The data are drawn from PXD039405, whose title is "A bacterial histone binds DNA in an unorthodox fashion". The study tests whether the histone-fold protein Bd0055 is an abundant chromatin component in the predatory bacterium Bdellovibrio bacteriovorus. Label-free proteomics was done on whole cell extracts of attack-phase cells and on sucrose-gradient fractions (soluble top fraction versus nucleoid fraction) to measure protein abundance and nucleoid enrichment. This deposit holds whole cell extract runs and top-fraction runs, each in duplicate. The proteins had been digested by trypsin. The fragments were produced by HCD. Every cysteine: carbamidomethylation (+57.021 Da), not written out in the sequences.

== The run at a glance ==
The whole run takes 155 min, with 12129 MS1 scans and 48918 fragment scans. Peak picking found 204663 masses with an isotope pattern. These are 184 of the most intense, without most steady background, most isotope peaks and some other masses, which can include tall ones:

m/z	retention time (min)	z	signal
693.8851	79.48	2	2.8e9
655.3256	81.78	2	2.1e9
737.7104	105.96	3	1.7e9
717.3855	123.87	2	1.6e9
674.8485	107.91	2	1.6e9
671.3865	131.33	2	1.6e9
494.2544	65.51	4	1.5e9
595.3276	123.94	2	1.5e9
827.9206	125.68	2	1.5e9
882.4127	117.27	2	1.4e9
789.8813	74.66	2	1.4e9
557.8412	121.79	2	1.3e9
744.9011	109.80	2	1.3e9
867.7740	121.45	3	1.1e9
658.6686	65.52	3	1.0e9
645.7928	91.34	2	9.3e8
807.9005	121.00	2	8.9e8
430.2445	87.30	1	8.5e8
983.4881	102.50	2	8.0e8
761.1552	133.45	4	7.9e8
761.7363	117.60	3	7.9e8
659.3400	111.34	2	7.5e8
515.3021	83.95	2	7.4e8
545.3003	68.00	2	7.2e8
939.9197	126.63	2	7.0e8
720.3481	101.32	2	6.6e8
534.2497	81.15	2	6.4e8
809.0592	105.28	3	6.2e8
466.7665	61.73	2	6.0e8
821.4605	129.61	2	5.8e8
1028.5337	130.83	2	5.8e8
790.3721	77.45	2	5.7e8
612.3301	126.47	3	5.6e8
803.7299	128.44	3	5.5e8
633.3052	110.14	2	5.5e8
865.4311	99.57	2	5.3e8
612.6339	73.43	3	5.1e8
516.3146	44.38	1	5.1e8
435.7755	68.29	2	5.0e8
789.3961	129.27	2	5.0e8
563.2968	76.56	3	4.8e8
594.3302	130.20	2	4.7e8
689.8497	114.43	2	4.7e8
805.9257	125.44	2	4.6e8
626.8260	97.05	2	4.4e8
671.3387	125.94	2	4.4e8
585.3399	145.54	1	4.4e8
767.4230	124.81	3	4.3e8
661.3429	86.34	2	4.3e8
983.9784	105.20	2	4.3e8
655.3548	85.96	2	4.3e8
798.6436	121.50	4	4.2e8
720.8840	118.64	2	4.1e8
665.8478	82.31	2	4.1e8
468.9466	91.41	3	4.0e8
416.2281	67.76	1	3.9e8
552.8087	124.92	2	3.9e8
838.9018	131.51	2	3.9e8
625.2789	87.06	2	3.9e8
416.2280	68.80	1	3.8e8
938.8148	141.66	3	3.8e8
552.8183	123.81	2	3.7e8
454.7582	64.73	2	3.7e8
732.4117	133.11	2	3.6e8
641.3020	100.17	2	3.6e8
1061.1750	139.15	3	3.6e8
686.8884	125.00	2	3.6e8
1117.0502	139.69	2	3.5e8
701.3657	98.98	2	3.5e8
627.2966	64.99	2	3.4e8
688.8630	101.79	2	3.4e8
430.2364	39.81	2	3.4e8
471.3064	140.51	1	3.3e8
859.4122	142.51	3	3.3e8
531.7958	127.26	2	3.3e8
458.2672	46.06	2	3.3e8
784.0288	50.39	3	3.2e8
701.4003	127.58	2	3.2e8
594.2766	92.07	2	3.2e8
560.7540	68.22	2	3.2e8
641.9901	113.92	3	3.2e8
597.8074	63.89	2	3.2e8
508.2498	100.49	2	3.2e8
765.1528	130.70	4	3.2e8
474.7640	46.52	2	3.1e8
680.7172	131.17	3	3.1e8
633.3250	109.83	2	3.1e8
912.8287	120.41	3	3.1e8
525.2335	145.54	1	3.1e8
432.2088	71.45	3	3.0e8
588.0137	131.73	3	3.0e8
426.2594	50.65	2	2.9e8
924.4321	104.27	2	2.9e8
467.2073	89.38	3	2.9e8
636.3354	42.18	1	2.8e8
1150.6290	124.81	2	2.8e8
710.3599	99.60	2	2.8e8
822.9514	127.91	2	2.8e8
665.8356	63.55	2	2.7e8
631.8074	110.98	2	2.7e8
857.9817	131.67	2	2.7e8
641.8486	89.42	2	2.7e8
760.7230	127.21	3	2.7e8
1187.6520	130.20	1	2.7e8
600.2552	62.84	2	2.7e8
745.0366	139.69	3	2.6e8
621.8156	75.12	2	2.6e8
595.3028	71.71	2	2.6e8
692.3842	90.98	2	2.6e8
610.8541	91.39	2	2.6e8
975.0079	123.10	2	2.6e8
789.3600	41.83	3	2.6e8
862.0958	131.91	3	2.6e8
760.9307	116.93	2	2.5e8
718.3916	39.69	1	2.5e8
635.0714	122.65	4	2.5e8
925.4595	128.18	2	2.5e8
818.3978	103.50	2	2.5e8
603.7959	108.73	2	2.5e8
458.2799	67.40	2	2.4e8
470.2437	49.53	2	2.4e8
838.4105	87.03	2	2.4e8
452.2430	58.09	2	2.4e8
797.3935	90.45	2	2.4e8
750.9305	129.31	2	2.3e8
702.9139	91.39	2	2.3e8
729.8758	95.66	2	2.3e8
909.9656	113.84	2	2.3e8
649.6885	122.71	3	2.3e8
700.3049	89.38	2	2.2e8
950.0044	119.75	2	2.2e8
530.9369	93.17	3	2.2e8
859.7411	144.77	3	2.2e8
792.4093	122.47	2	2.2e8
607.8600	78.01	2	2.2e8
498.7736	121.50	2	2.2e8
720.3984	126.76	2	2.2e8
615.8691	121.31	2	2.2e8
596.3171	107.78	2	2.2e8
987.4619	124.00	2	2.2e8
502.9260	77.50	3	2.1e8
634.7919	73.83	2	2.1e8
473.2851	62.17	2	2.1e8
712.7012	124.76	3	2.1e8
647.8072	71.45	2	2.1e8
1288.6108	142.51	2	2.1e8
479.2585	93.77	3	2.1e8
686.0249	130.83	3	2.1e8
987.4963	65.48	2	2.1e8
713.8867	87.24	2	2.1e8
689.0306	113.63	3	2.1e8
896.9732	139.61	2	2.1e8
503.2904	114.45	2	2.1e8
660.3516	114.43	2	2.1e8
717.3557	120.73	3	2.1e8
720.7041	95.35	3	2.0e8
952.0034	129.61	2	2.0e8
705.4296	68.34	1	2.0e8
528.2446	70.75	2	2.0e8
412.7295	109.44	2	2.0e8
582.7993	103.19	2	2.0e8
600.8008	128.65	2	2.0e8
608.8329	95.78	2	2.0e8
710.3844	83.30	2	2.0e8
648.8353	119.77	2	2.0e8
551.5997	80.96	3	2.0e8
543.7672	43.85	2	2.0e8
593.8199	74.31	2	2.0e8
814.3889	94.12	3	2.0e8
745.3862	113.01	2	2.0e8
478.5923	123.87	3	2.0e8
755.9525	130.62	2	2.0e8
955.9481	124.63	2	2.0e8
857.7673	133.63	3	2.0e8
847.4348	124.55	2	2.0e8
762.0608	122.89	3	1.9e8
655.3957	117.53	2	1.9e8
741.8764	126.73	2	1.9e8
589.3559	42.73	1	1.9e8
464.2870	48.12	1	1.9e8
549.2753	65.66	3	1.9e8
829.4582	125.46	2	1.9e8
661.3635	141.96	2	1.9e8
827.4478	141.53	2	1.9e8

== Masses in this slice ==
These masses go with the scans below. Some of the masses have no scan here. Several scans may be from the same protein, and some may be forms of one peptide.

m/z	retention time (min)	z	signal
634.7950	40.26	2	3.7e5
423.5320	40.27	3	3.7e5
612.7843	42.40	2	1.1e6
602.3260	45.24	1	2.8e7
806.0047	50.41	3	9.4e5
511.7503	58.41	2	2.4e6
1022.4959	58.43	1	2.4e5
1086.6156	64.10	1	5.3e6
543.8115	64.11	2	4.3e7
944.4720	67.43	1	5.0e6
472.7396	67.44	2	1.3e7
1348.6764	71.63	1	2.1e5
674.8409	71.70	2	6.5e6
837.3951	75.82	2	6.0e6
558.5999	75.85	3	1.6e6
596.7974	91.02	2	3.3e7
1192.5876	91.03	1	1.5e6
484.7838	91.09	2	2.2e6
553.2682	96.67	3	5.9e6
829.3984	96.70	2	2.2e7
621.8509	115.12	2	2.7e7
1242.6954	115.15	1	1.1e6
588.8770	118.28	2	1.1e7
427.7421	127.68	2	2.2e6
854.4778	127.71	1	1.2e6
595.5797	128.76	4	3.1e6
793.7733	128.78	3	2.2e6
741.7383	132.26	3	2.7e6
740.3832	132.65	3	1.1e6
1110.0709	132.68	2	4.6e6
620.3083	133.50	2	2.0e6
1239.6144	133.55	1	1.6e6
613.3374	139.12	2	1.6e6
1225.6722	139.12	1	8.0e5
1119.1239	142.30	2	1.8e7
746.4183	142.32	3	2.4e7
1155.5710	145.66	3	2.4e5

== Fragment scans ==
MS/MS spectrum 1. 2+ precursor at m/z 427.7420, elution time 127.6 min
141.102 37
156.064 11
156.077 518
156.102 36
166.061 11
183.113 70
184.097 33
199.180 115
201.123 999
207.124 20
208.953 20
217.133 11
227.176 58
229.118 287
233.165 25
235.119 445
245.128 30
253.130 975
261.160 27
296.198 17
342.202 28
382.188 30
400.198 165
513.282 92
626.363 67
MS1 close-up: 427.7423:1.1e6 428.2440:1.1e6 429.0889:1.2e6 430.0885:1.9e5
What it could be:
* DLIIFPH: 98%
Assigned peaks: 156.077 y1 | 253.130 y2 | 400.198 y3 | 513.282 y4 | 626.363 y5 | 229.118 b2 | 342.202 b3 | 235.119 y2-H2O | 382.188 y3-H2O | 201.123 a2 | 199.180 int LI-CO | 217.133 int FP-CO | 227.176 int LI | 233.165 int IF-CO | 245.128 int FP | 261.160 int IF

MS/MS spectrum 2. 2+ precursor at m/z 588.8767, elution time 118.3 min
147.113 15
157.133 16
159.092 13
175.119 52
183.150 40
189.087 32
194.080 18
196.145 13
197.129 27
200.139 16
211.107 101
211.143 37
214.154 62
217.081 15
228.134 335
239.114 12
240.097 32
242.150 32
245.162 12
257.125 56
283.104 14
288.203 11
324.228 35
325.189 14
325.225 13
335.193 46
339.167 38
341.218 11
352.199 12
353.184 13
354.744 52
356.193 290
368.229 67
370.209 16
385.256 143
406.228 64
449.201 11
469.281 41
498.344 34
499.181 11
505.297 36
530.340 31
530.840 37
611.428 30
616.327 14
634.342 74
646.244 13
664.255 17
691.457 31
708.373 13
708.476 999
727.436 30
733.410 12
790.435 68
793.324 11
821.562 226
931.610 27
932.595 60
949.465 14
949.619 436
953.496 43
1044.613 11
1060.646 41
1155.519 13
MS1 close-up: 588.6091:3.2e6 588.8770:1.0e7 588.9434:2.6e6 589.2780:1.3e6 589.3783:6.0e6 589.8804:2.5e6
What it could be:
* VQQLPLLPLR: 99%
Assigned peaks: 175.119 y1 | 288.203 y2 | 385.256 y3 | 498.344 y4 | 611.428 y5 | 708.476 y6 | 354.744 y6++ | 821.562 y7 | 949.619 y8 | 228.134 b2 | 356.193 b3 | 469.281 b4 | 368.229 y3-NH3 | 691.457 y6-NH3 | 932.595 y8-NH3 | 1060.646 y9-NH3 | 211.107 b2-NH3 | 339.167 b3-NH3 | 200.139 a2 | 183.150 int LP-CO | 211.143 int LP | 214.154 int QL-CO | 242.150 int QL | 257.125 int QQ | 324.228 int LPL | 370.209 int QQL
Further peaks fit a co-eluting peptide: SEEGNFFYGVEVASTK, charge 3, m/z 588.61; its peaks: 147.113 y1 | 217.081 b2 | 335.193 y3 | 406.228 y4 | 505.297 y5 | 634.342 y6 | 664.255 b6 | 733.410 y7 | 790.435 y8 | 953.496 y9

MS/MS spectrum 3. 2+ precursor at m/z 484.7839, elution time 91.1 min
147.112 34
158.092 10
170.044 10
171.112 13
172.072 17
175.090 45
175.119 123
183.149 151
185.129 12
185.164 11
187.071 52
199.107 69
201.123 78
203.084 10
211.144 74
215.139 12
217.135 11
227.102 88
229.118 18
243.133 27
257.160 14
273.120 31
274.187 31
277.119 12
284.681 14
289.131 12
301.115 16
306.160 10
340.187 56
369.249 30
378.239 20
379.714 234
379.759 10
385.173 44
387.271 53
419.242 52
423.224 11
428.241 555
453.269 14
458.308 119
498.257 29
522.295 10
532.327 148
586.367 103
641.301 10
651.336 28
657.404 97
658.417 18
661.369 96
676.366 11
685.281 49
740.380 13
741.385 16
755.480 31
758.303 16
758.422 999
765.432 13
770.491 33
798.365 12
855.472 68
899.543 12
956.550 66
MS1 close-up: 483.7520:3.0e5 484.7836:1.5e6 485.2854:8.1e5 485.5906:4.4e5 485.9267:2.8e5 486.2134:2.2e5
What it could be:
* IPPEILMR: 99%
Assigned peaks: 175.119 y1 | 306.160 y2 | 419.242 y3 | 532.327 y4 | 661.369 y5 | 758.422 y6 | 379.714 y6++ | 855.472 y7 | 428.241 y7++ | 211.144 b2 | 158.092 y1-NH3 | 289.131 y2-NH3 | 183.149 a2 | 199.107 int PE-CO | 215.139 int EI-CO | 227.102 int PE | 243.133 int EI | 340.187 int PEI | 453.269 int PEIL
Further peaks fit a co-eluting peptide: GGGEPTGELAQALVR, charge 3, m/z 485.59; its peaks: 172.072 b3 | 274.187 y2 | 301.115 b4 | 387.271 y3 | 458.308 y4 | 586.367 y5 | 657.404 y6 | 685.281 b8 | 770.491 y7 | 798.365 b9 | 956.550 y9

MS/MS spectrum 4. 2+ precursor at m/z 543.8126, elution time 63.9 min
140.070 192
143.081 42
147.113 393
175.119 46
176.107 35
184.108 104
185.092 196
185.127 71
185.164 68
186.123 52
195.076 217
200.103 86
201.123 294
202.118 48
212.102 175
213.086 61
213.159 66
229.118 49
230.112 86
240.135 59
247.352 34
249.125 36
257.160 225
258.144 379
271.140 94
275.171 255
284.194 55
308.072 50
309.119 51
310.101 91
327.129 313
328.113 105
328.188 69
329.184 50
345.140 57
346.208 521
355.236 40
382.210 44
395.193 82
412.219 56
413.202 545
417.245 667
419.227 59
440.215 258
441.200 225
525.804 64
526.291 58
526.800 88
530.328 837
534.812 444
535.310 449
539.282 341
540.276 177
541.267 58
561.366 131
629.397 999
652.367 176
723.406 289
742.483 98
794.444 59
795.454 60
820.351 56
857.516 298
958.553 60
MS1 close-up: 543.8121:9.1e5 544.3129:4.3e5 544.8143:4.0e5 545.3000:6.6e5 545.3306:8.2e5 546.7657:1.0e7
What it could be:
* QTDIVLAAQK: 99%
Assigned peaks: 147.113 y1 | 275.171 y2 | 346.208 y3 | 417.245 y4 | 530.328 y5 | 629.397 y6 | 742.483 y7 | 857.516 y8 | 958.553 y9 | 230.112 b2 | 345.140 b3 | 257.160 y2-H2O | 258.144 y2-NH3 | 329.184 y3-NH3 | 212.102 b2-H2O | 213.086 b2-NH3 | 327.129 b3-H2O | 328.113 b3-NH3 | 440.215 b4-H2O | 441.200 b4-NH3 | 539.282 b5-H2O | 652.367 b6-H2O | 723.406 b7-H2O | 794.444 b8-H2O | 202.118 a2 | 143.081 int AA | 185.127 int LA | 185.164 int IV-CO | 200.103 int AQ | 201.123 int DI-CO | 213.159 int IV | 229.118 int DI | 271.140 int AAQ | 284.194 int VLA | 328.188 int DIV | 355.236 int VLAA | 795.454 b8-H2O iso1

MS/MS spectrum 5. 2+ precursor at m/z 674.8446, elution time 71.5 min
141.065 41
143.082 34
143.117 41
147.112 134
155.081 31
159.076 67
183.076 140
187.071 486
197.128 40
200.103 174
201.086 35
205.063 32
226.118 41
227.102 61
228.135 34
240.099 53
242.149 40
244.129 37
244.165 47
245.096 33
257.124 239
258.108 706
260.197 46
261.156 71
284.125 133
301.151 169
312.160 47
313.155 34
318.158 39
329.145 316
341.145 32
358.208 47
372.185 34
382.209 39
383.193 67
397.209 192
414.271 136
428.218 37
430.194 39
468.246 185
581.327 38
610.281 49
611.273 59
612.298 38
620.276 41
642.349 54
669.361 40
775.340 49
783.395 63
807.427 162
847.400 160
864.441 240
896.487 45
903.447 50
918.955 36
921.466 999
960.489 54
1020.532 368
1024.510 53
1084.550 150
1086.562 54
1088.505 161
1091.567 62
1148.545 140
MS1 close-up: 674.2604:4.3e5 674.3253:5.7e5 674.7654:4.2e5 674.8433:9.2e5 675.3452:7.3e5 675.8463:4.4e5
What it could be:
* GEAAVGGPEIASYK: 90%
Assigned peaks: 147.112 y1 | 397.209 y3 | 468.246 y4 | 581.327 y5 | 807.427 y7 | 864.441 y8 | 921.466 y9 | 1020.532 y10 | 1091.567 y11 | 187.071 b2 | 258.108 b3 | 329.145 b4 | 428.218 b5 | 903.447 y9-H2O | 240.099 b3-H2O | 159.076 a2 | 301.151 a4 | 143.082 int AA | 155.081 int GP | 183.076 int EA-H2O | 201.086 int EA | 227.102 int PE | 228.135 int AVG | 242.149 int AAV | 284.125 int GPE | 341.145 int GGPE

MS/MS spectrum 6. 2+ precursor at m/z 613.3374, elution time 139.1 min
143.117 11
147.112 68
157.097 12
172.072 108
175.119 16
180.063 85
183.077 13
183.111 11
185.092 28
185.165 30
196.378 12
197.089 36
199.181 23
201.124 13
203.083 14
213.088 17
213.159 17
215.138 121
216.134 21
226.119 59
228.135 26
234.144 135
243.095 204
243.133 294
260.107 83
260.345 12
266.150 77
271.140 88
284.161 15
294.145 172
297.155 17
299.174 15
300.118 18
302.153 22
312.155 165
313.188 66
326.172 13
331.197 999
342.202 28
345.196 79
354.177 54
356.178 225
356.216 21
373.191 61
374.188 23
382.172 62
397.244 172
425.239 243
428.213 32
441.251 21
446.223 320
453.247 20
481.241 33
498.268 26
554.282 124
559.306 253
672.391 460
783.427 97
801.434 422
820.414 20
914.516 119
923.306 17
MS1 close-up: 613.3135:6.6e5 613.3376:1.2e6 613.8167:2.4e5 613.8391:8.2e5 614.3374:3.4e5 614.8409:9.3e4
What it could be:
* (pyro)-QTVLEIIDPSK: 99%
Assigned peaks: 147.112 y1 | 234.144 y2 | 331.197 y3 | 446.223 y4 | 559.306 y5 | 672.391 y6 | 801.434 y7 | 914.516 y8 | 213.088 b2 | 312.155 b3 | 425.239 b4 | 554.282 b5 | 216.134 y2-H2O | 313.188 y3-H2O | 428.213 y4-H2O | 783.427 y7-H2O | 294.145 b3-H2O | 185.092 a2 | 284.161 a3 | 397.244 a4 | 183.111 int TV-H2O | 185.165 int VL-CO | 201.124 int TV | 213.159 int VL | 215.138 int LE-CO | 243.133 int LE | 300.118 int DPS | 326.172 int IDP | 342.202 int VLE | 356.216 int LEI

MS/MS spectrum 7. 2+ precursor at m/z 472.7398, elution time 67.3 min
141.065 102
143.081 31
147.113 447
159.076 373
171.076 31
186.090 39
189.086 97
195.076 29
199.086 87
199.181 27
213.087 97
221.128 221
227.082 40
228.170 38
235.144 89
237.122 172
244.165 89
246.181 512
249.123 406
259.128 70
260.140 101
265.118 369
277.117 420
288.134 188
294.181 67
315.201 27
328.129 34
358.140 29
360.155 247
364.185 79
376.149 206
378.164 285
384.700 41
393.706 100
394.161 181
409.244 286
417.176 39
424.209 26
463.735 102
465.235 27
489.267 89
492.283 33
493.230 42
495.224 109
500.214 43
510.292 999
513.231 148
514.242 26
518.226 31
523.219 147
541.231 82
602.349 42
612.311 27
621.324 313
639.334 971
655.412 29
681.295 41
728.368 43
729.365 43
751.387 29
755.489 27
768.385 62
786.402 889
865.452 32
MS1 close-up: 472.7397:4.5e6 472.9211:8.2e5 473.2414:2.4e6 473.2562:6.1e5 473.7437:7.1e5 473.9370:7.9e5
What it could be:
* GTFETYVK: 99%
Assigned peaks: 147.113 y1 | 246.181 y2 | 409.244 y3 | 510.292 y4 | 639.334 y5 | 786.402 y6 | 393.706 y6++ | 159.076 b2 | 228.170 y2-H2O | 492.283 y4-H2O | 621.324 y5-H2O | 768.385 y6-H2O | 384.700 y6-H2O++ | 141.065 b2-H2O | 288.134 b3-H2O | 417.176 b4-H2O | 518.226 b5-H2O | 463.735 prec-H2O++ | 221.128 int TF-CO | 237.122 int TY-CO | 249.123 int TF | 265.118 int TY | 277.117 int FE | 360.155 int TFE-H2O | 364.185 int TYV | 376.149 int ETY-H2O | 378.164 int TFE | 394.161 int ETY | 493.230 int ETYV | 541.231 int FETY

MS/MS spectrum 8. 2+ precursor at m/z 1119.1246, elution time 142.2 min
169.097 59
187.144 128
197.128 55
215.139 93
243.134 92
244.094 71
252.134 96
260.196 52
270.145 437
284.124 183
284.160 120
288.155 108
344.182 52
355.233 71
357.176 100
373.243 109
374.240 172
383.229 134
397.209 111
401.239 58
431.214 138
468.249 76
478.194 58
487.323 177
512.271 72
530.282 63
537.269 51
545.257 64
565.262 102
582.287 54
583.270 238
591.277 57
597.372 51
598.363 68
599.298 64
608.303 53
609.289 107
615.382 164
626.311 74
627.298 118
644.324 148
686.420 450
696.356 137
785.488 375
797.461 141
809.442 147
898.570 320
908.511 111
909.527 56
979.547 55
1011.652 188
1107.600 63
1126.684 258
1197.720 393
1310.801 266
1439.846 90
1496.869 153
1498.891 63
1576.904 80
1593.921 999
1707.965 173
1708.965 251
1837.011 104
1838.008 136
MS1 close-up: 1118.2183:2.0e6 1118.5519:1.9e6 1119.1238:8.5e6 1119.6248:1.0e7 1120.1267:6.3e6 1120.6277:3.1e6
What it could be:
* VSTIENPGELADIIVAQLNLK: 99%
Assigned peaks: 260.196 y2 | 374.240 y3 | 487.323 y4 | 615.382 y5 | 686.420 y6 | 785.488 y7 | 898.570 y8 | 1011.652 y9 | 1126.684 y10 | 1197.720 y11 | 1310.801 y12 | 1439.846 y13 | 1496.869 y14 | 1593.921 y15 | 797.461 y15++ | 1707.965 y16 | 1837.011 y17 | 288.155 b3 | 401.239 b4 | 530.282 b5 | 644.324 b6 | 1576.904 y15-NH3 | 169.097 b2-H2O | 270.145 b3-H2O | 383.229 b4-H2O | 512.271 b5-H2O | 626.311 b6-H2O | 627.298 b6-NH3 | 373.243 a4 | 187.144 int TI-CO | 197.128 int TI-H2O | 215.139 int TI | 243.134 int IE | 244.094 int EN | 284.124 int PGE | 344.182 int TIE | 357.176 int IEN | 397.209 int PGEL | 431.214 int STIE | 583.270 int PGELAD | 1708.965 y16 iso1 | 1838.008 y17 iso1

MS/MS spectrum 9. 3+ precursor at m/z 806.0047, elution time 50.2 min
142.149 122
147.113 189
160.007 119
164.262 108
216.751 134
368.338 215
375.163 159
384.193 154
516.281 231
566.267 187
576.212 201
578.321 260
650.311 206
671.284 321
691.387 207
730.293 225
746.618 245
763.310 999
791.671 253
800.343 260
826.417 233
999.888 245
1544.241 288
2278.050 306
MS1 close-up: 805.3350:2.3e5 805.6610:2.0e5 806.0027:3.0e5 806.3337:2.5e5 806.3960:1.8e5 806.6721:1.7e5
What it could be: no reliable match

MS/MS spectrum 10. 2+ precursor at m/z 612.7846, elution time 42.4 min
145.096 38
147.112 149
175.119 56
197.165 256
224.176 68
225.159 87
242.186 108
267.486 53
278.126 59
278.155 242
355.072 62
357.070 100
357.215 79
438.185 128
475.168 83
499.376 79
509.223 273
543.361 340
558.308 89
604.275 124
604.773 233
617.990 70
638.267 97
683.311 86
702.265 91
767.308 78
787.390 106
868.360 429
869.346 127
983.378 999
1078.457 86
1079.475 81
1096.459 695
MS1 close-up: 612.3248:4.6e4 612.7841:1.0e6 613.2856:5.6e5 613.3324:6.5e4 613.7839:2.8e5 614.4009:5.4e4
What it could be:
* KLDTEEACMK: 99%
Assigned peaks: 147.112 y1 | 278.155 y2 | 438.185 y3 | 509.223 y4 | 638.267 y5 | 767.308 y6 | 868.360 y7 | 983.378 y8 | 1096.459 y9 | 242.186 b2 | 357.215 b3 | 787.390 b7 | 1078.457 b9 | 224.176 b2-H2O | 225.159 b2-NH3 | 604.275 prec-NH3++ | 475.168 int DTEE

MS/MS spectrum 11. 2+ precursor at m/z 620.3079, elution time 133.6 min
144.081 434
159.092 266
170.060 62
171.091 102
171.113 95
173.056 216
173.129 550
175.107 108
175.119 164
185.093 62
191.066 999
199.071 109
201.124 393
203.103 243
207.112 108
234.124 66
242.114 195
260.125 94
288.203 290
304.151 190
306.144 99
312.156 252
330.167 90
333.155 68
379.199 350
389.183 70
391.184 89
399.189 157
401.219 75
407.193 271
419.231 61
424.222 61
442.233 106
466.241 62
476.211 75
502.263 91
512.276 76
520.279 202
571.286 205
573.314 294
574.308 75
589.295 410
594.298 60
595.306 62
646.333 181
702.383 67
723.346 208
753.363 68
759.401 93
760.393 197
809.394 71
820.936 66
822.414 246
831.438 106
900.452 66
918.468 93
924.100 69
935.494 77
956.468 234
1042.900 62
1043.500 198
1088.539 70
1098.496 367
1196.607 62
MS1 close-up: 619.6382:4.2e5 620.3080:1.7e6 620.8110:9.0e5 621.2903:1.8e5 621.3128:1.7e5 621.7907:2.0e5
What it could be:
* TTGFISIESLGD: 99%
Assigned peaks: 191.066 y2 | 304.151 y3 | 391.184 y4 | 203.103 b2 | 260.125 b3 | 407.193 b4 | 520.279 b5 | 173.056 y2-H2O | 185.093 b2-H2O | 242.114 b3-H2O | 389.183 b4-H2O | 502.263 b5-H2O | 589.295 b6-H2O | 702.383 b7-H2O | 175.107 a2 | 379.199 a4 | 306.144 int TGF | 312.156 int SIE-H2O | 330.167 int SIE | 419.231 int TGFI

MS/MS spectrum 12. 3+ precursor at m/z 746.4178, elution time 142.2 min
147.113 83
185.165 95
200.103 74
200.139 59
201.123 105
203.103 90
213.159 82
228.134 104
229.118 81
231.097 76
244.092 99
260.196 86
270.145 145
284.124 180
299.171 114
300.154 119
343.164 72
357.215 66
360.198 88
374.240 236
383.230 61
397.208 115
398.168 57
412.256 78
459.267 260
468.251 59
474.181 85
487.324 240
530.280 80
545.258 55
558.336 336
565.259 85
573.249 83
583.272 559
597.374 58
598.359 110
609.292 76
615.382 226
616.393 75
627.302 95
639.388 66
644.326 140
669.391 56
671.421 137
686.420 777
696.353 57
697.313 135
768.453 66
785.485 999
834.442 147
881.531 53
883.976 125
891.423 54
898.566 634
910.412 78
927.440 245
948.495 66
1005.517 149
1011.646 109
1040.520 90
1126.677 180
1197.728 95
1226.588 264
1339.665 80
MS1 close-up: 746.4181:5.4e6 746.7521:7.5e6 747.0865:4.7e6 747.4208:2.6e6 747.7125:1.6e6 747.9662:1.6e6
Same neutral mass as scan 8, at another charge and at about the same time. Recurring here: that scan's y4, y5, y6, y7, y8, y9, y10 and y11.
What it could be:
* VSTIENPGELADIIVAQLNLK: 99%
Assigned peaks: 147.113 y1 | 260.196 y2 | 374.240 y3 | 487.324 y4 | 615.382 y5 | 686.420 y6 | 785.485 y7 | 898.566 y8 | 1011.646 y9 | 1126.677 y10 | 1197.728 y11 | 530.280 b5 | 644.326 b6 | 927.440 b9 | 1040.520 b10 | 1226.588 b12 | 1339.665 b13 | 357.215 y3-NH3 | 598.359 y5-NH3 | 669.391 y6-NH3 | 768.453 y7-NH3 | 270.145 b3-H2O | 383.230 b4-H2O | 627.302 b6-NH3 | 910.412 b9-NH3 | 185.165 int IV-CO | 200.103 int AQ | 200.139 int LN-CO | 201.123 int DI-CO | 213.159 int IV | 228.134 int LN | 229.118 int DI | 244.092 int EN | 284.124 int PGE | 299.171 int VAQ | 300.154 int GEL | 397.208 int PGEL | 398.168 int ENPG | 412.256 int IVAQ | 583.272 int PGELAD

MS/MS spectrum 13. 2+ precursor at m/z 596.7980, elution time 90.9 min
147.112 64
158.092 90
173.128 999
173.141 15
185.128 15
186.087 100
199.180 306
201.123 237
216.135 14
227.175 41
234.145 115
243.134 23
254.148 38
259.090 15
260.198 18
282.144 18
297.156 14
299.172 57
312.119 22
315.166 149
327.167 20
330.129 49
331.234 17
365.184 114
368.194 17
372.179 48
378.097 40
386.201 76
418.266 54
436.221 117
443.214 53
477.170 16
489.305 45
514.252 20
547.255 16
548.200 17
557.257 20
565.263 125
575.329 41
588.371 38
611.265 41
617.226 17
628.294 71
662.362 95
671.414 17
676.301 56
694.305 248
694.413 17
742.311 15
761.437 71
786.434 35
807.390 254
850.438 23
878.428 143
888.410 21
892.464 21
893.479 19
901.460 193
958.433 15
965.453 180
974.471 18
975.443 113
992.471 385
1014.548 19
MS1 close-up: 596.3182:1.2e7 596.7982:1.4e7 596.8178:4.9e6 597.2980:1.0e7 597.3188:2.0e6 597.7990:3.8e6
What it could be:
* SINALEEAMSK: 99%
Assigned peaks: 147.112 y1 | 234.145 y2 | 365.184 y3 | 436.221 y4 | 565.263 y5 | 694.305 y6 | 807.390 y7 | 878.428 y8 | 992.471 y9 | 201.123 b2 | 315.166 b3 | 386.201 b4 | 216.135 y2-H2O | 547.255 y5-H2O | 676.301 y6-H2O | 975.443 y9-NH3 | 297.156 b3-H2O | 368.194 b4-H2O | 173.128 a2 | 158.092 int NA-CO | 185.128 int AL | 186.087 int NA | 243.134 int LE | 259.090 int EE | 299.172 int INA | 312.119 int EEA-H2O | 330.129 int EEA | 372.179 int LEE | 443.214 int ALEE
Further peaks fit a co-eluting peptide: LIDDM(ox)VASALK, charge 2, m/z 596.32; its peaks: 227.175 b2 | 260.198 y2 | 331.234 y3 | 418.266 y4 | 489.305 y5 | 588.371 y6 | 965.453 y9

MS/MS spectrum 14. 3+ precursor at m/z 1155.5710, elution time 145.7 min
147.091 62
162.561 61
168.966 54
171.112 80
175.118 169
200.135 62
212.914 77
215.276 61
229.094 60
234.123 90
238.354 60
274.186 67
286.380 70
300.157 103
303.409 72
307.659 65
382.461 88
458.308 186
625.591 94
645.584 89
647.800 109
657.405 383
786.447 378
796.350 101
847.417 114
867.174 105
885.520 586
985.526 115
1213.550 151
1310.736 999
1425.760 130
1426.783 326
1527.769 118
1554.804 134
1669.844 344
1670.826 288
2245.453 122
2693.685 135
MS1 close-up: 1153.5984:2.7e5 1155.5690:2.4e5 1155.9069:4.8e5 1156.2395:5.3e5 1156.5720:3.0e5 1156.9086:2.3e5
What it could be:
* NFVNNDNFFTVAVEALDEDPTNIVEAQALVR: 90%
Assigned peaks: 175.118 y1 | 274.186 y2 | 458.308 y4 | 657.405 y6 | 786.447 y7 | 885.520 y8 | 1310.736 y12 | 1425.760 y13 | 1554.804 y14 | 1669.844 y15 | 1213.550 b10 | 234.123 a2 | 171.112 int VA | 229.094 int NN | 300.157 int AVE

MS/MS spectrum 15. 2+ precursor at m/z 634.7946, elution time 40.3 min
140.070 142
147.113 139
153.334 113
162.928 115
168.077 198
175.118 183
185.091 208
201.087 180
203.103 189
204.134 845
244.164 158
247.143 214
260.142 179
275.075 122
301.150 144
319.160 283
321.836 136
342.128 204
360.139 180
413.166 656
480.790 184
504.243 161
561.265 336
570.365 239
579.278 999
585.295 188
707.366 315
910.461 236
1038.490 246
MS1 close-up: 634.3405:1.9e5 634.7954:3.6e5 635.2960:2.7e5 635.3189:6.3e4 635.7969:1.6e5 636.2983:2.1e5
What it could be:
* ETEAMKPYN(deam)GK: 99%
Assigned peaks: 147.113 y1 | 204.134 y2 | 319.160 y3 | 579.278 y5 | 707.366 y6 | 1038.490 y9 | 360.139 b3 | 301.150 y3-H2O | 561.265 y10-H2O++ | 342.128 b3-H2O | 413.166 b4-H2O | 203.103 a2 | 201.087 int EA | 260.142 int MK | 504.243 int KPYN(deam)

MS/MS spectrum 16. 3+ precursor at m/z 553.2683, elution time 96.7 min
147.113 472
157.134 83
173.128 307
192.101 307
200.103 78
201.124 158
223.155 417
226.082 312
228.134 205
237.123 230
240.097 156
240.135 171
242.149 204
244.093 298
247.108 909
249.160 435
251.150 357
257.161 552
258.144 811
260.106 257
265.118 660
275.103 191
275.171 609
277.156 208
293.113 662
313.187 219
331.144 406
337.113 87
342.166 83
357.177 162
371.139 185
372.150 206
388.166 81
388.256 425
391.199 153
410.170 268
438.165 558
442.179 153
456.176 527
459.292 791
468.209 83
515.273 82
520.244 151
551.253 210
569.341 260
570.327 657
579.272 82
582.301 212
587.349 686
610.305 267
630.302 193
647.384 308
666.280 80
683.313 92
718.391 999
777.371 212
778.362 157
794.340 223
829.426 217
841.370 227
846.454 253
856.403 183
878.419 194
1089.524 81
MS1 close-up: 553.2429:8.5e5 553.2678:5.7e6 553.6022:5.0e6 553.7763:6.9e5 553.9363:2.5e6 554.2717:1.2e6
What it could be:
* EYYLNEQMQAIQK: 99%
Assigned peaks: 147.113 y1 | 275.171 y2 | 388.256 y3 | 459.292 y4 | 587.349 y5 | 718.391 y6 | 846.454 y7 | 293.113 b2 | 456.176 b3 | 257.161 y2-H2O | 258.144 y2-NH3 | 570.327 y5-NH3 | 829.426 y7-NH3 | 275.103 b2-H2O | 438.165 b3-H2O | 551.253 b4-H2O | 666.280 b5-NH3 | 794.340 b6-H2O | 265.118 a2 | 200.103 int QA | 226.082 int NE-H2O | 228.134 int LN | 242.149 int IQ | 244.093 int NE | 249.160 int YL-CO | 260.106 int QM | 277.156 int YL | 313.187 int QAI | 331.144 int MQA | 357.177 int LNE | 372.150 int NEQ | 388.166 int QMQ | 391.199 int YLN

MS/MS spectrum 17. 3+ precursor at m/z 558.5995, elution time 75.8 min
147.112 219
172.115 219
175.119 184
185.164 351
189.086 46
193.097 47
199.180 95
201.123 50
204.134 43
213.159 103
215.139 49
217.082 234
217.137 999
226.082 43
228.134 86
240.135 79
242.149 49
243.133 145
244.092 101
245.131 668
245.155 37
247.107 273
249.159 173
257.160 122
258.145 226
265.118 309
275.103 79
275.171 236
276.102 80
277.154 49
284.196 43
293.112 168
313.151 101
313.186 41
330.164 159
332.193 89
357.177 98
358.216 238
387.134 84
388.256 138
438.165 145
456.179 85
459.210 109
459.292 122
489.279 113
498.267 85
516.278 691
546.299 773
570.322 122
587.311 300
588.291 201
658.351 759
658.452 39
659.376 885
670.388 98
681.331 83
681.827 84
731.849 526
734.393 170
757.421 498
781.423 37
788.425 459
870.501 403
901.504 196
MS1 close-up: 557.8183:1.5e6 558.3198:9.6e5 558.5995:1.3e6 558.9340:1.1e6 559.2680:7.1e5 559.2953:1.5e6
Relative to scan 16, this peptide measures about 15.99 Da heavier. The peaks in common include scan 16's b2, b3, y1, y2, y3 and y4. Moved by the same mass: that scan's y6 to 734.393.
What it could be:
* EYYLNEQM(ox)QAIQK: 90%
Assigned peaks: 147.112 y1 | 275.171 y2 | 388.256 y3 | 459.292 y4 | 734.393 y6 | 293.112 b2 | 456.179 b3 | 257.160 y2-H2O | 258.145 y2-NH3 | 570.322 y5-NH3 | 670.388 y6-CH4SO | 275.103 b2-H2O | 438.165 b3-H2O | 265.118 a2
Further peaks fit a co-eluting peptide: MIIVAAPSGAGK, charge 2, m/z 557.82; its peaks: 204.134 y2 | 245.131 b2 | 332.193 y4 | 358.216 b3 | 516.278 y6 | 587.311 y7 | 658.351 y8 | 757.421 y9 | 870.501 y10

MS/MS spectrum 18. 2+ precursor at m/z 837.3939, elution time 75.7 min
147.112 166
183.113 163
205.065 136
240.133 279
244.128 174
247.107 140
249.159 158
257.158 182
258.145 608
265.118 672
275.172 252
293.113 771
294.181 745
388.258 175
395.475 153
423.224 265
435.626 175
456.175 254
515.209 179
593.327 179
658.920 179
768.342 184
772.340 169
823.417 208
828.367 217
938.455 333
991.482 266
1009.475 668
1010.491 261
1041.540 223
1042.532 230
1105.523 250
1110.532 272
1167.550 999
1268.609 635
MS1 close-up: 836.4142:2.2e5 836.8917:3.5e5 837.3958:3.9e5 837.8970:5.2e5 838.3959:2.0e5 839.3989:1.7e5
Same neutral mass as scan 17, at another charge and at about the same time. The peaks in common include that scan's b2, b3, y1, y2 and y3.
What it could be:
* EYYLNEQM(ox)QAIQK: 95%
Assigned peaks: 147.112 y1 | 275.172 y2 | 388.258 y3 | 991.482 y8 | 1105.523 y9 | 293.113 b2 | 456.175 b3 | 257.158 y2-H2O | 258.145 y2-NH3 | 265.118 a2
Further peaks fit a co-eluting peptide: LSGM(ox)TGTADTEAVEFK, charge 2, m/z 836.89; its peaks: 294.181 y2 | 423.224 y3 | 593.327 y5 | 823.417 y7 | 1009.475 y9 | 1110.532 y10 | 1167.550 y11

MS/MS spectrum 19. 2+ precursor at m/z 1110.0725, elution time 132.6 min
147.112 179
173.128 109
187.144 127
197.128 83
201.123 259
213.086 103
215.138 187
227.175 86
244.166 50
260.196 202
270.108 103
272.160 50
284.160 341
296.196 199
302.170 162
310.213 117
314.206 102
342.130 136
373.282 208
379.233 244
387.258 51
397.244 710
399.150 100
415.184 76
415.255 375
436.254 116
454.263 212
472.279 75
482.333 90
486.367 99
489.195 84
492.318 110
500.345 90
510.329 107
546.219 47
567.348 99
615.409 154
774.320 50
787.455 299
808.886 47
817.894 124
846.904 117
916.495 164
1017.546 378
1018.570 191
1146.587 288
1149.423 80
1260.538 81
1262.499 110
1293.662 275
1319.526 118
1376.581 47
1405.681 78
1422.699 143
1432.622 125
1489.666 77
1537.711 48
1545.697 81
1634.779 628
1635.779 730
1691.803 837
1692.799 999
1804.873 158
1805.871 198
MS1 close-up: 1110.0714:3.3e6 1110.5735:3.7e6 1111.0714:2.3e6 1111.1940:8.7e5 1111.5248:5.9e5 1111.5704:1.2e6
What it could be:
* LSLTLGPDEFETEGDEIIIK: 99%
Assigned peaks: 147.112 y1 | 260.196 y2 | 373.282 y3 | 486.367 y4 | 615.409 y5 | 787.455 y7 | 916.495 y8 | 1017.546 y9 | 1146.587 y10 | 1293.662 y11 | 1422.699 y12 | 1537.711 y13 | 1634.779 y14 | 817.894 y14++ | 1691.803 y15 | 1804.873 y16 | 201.123 b2 | 314.206 b3 | 415.255 b4 | 1405.681 y12-NH3 | 808.886 y14-H2O++ | 296.196 b3-H2O | 397.244 b4-H2O | 510.329 b5-H2O | 567.348 b6-H2O | 173.128 a2 | 387.258 a4 | 187.144 int LT-CO | 197.128 int LT-H2O | 213.086 int PD | 215.138 int LT | 227.175 int II | 270.108 int GPD | 272.160 int TLG | 284.160 int SLT-H2O | 302.170 int SLT | 342.130 int PDE | 399.150 int GPDE | 415.184 int GDEI | 489.195 int PDEF | 1635.779 y14 iso1 | 1692.799 y15 iso1 | 1805.871 y16 iso1

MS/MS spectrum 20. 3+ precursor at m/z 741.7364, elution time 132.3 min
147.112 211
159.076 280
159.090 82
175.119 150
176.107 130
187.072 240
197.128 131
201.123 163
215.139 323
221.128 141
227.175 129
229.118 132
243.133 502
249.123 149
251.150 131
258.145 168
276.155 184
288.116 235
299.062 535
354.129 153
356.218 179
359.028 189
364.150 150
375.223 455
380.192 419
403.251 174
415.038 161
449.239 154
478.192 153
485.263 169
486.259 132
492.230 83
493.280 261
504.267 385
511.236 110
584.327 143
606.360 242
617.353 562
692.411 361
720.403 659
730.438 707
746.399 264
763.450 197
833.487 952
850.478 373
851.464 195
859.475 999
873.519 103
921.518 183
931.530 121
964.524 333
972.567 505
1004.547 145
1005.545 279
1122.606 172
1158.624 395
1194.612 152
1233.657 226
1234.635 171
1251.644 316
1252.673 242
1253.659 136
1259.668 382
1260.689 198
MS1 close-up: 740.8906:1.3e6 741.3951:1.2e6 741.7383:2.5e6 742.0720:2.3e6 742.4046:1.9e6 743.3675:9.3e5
What it could be:
* LEHLLNLMTGEIEILEVEK: 99%
Assigned peaks: 147.112 y1 | 276.155 y2 | 375.223 y3 | 504.267 y4 | 617.353 y5 | 730.438 y6 | 859.475 y7 | 972.567 y8 | 1158.624 y10 | 1259.668 y11 | 243.133 b2 | 380.192 b3 | 493.280 b4 | 606.360 b5 | 720.403 b6 | 833.487 b7 | 964.524 b8 | 1122.606 b10 | 1251.644 b11 | 258.145 y2-H2O | 486.259 y4-H2O | 851.464 b15-H2O++ | 215.139 a2 | 692.411 a6 | 159.076 int TG | 187.072 int GE | 201.123 int EV-CO | 227.175 int LL | 229.118 int EV | 251.150 int HL | 356.218 int IEI | 485.263 int EIEI

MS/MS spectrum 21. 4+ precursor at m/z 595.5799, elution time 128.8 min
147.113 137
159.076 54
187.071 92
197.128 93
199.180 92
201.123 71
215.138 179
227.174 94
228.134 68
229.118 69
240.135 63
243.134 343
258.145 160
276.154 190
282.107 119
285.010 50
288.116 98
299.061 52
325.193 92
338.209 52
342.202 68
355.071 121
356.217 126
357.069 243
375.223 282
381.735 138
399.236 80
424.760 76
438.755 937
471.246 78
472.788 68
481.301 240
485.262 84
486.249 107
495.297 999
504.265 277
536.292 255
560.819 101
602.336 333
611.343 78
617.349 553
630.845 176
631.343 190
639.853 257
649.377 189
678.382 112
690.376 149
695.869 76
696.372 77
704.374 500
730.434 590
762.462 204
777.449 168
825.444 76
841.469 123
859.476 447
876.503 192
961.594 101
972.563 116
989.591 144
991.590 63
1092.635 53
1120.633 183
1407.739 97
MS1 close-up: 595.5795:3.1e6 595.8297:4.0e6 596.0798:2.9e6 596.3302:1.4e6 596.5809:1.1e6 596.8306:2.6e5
Relative to scan 20, the neutral mass is about 156.10 Da heavier. Recurring here: scan 20's y1, y2, y3, y4, y5, y6, y7 and y8. Moved by the same mass: that scan's b2 to 399.236 (b3 here), b3 to 536.292 (b4 here), b4 to 649.377 (b5 here), b5 to 762.462 (b6 here), b6 to 876.503 (b7 here).
What it could be:
* RLEHLLNLMTGEIEILEVEK: 99%
Assigned peaks: 147.113 y1 | 276.154 y2 | 375.223 y3 | 504.265 y4 | 617.349 y5 | 730.434 y6 | 859.476 y7 | 972.563 y8 | 399.236 b3 | 536.292 b4 | 649.377 b5 | 325.193 b5++ | 762.462 b6 | 381.735 b6++ | 876.503 b7 | 438.755 b7++ | 989.591 b8 | 495.297 b8++ | 1120.633 b9 | 560.819 b9++ | 611.343 b10++ | 639.853 b11++ | 1407.739 b12 | 704.374 b12++ | 825.444 b14++ | 258.145 y2-H2O | 486.249 y4-H2O | 841.469 y7-H2O | 602.336 b10-H2O++ | 630.845 b11-H2O++ | 631.343 b11-NH3++ | 961.594 a8 | 1092.635 a9 | 159.076 int TG | 187.071 int GE | 199.180 int LL-CO | 201.123 int EV-CO | 215.138 int LE-CO | 227.174 int LL | 228.134 int LN | 229.118 int EV | 243.134 int LE | 288.116 int TGE | 338.209 int IEI-H2O | 342.202 int LEV | 356.217 int IEI | 471.246 int LEVE | 485.262 int EIEI

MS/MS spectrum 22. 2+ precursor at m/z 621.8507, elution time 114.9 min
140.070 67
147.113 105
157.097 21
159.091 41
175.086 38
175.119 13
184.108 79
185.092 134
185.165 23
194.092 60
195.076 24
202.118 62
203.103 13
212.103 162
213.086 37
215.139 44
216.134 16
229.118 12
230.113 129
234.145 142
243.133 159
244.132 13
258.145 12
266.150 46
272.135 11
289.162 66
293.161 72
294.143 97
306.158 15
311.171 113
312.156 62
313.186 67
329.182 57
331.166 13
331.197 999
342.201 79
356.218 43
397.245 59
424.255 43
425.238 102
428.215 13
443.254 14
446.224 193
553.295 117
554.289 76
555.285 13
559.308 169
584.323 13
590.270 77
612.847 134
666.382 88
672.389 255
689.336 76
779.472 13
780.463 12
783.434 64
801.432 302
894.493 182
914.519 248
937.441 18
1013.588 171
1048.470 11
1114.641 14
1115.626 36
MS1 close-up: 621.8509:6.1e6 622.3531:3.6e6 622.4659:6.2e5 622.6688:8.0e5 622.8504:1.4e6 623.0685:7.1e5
Relative to scan 6, this peptide measures about 17.03 Da heavier. Recurring here: that scan's y1, y2, y3, y4, y5, y6, y7 and y8. Shifted by that mass: that scan's b2 to 230.113, b3 to 329.182.
What it could be:
* QTVLEIIDPSK: 99%
Assigned peaks: 147.113 y1 | 234.145 y2 | 331.197 y3 | 446.224 y4 | 559.308 y5 | 672.389 y6 | 801.432 y7 | 914.519 y8 | 1013.588 y9 | 1114.641 y10 | 230.113 b2 | 329.182 b3 | 216.134 y2-H2O | 313.186 y3-H2O | 428.215 y4-H2O | 212.103 b2-H2O | 213.086 b2-NH3 | 311.171 b3-H2O | 312.156 b3-NH3 | 424.255 b4-H2O | 425.238 b4-NH3 | 553.295 b5-H2O | 666.382 b6-H2O | 779.472 b7-H2O | 894.493 b8-H2O | 202.118 a2 | 612.847 prec-H2O++ | 157.097 int PS-CO | 185.092 int PS | 215.139 int LE-CO | 229.118 int ID | 243.133 int LE | 342.201 int VLE | 356.218 int LEI

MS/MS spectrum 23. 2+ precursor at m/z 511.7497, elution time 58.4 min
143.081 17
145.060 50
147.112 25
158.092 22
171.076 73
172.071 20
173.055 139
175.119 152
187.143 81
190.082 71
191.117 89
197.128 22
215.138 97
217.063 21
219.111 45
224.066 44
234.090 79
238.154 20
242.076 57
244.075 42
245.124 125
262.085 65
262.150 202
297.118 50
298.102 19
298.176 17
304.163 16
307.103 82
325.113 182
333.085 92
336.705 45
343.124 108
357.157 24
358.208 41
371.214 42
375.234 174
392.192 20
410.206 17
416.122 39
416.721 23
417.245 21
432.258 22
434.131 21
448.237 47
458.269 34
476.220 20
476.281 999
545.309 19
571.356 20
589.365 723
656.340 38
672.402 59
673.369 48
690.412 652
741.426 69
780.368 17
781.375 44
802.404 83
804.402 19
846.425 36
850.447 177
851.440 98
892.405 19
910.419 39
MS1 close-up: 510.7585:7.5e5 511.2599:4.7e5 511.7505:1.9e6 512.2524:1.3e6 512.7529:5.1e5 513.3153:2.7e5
What it could be:
* GDCTITISR: 99%
Assigned peaks: 175.119 y1 | 262.150 y2 | 375.234 y3 | 476.281 y4 | 589.365 y5 | 690.412 y6 | 850.447 y7 | 173.055 b2 | 333.085 b3 | 434.131 b4 | 158.092 y1-NH3 | 245.124 y2-NH3 | 358.208 y3-NH3 | 458.269 y4-H2O | 571.356 y5-H2O | 672.402 y6-H2O | 336.705 y6-H2O++ | 416.721 y7-H2O++ | 416.122 b4-H2O | 145.060 a2 | 187.143 int TI-CO | 197.128 int TI-H2O | 215.138 int TI | 234.090 int CT-CO | 244.075 int CT-H2O | 262.085 int CT

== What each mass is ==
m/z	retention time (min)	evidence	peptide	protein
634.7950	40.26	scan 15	ETEAMKPYN(deam)GK	Uncharacterized protein (Q6MRG5)
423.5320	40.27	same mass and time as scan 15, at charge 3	ETEAMKPYN(deam)GK	Uncharacterized protein (Q6MRG5)
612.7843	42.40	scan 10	KLDTEEACMK	Uncharacterized protein (Q6MRG5)
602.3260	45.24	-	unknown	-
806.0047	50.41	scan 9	unknown	-
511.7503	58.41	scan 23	GDCTITISR	Uncharacterized protein (Q6MRG5)
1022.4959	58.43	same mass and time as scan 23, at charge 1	GDCTITISR	Uncharacterized protein (Q6MRG5)
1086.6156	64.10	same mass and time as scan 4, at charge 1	QTDIVLAAQK	lon
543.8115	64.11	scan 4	QTDIVLAAQK	lon
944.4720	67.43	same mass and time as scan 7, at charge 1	GTFETYVK	lon
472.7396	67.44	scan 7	GTFETYVK	lon
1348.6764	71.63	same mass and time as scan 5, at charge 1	GEAAVGGPEIASYK	Uncharacterized protein (Q6MPI5)
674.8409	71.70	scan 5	GEAAVGGPEIASYK	Uncharacterized protein (Q6MPI5)
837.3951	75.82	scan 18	EYYLNEQM(ox)QAIQK	lon
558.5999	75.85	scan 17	EYYLNEQM(ox)QAIQK	lon
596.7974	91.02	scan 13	SINALEEAMSK	lon
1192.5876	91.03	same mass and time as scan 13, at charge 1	SINALEEAMSK	lon
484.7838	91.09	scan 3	IPPEILMR	lon
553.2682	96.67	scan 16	EYYLNEQMQAIQK	lon
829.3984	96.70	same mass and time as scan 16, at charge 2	EYYLNEQMQAIQK	lon
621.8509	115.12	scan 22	QTVLEIIDPSK	lon
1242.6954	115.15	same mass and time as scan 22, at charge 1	QTVLEIIDPSK	lon
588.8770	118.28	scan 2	VQQLPLLPLR	lon
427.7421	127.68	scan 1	DLIIFPH	lon
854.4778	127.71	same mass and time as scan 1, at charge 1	DLIIFPH	lon
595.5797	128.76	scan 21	RLEHLLNLMTGEIEILEVEK	lon
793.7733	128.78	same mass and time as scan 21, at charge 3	RLEHLLNLMTGEIEILEVEK	lon
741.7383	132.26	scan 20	LEHLLNLMTGEIEILEVEK	lon
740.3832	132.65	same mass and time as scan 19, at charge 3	LSLTLGPDEFETEGDEIIIK	Uncharacterized protein (Q6MHN5)
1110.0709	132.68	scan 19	LSLTLGPDEFETEGDEIIIK	Uncharacterized protein (Q6MHN5)
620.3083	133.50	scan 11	TTGFISIESLGD	Uncharacterized protein (Q6MPI5)
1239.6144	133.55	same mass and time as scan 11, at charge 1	TTGFISIESLGD	Uncharacterized protein (Q6MPI5)
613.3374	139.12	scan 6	(pyro)-QTVLEIIDPSK	lon
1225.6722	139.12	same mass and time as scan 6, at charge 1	(pyro)-QTVLEIIDPSK	lon
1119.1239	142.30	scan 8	VSTIENPGELADIIVAQLNLK	lon
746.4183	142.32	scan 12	VSTIENPGELADIIVAQLNLK	lon
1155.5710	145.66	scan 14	NFVNNDNFFTVAVEALDEDPTNIVEAQALVR	lon

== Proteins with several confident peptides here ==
- Scans 1, 2, 3, 4, 6, 7, 8, 12, 13, 14, 16, 17, 18, 20, 21 and 22: 12 peptides of Lon protease (lon, Q6MH16). These scans cover residues 6-22, 34-54, 100-130, 134-141, 146-174, 179-209 and 225-237 of its 831 residues.
- Scans 5 and 11: 2 peptides of Uncharacterized protein (Bd0868, Q6MPI5). These scans cover residues 121-134 and 190-201 of its 201 residues.
- Scans 10, 15 and 23: 3 peptides of Uncharacterized protein (Bd0120, Q6MRG5). These scans cover residues 21-29, 36-46 and 54-63 of its 102 residues.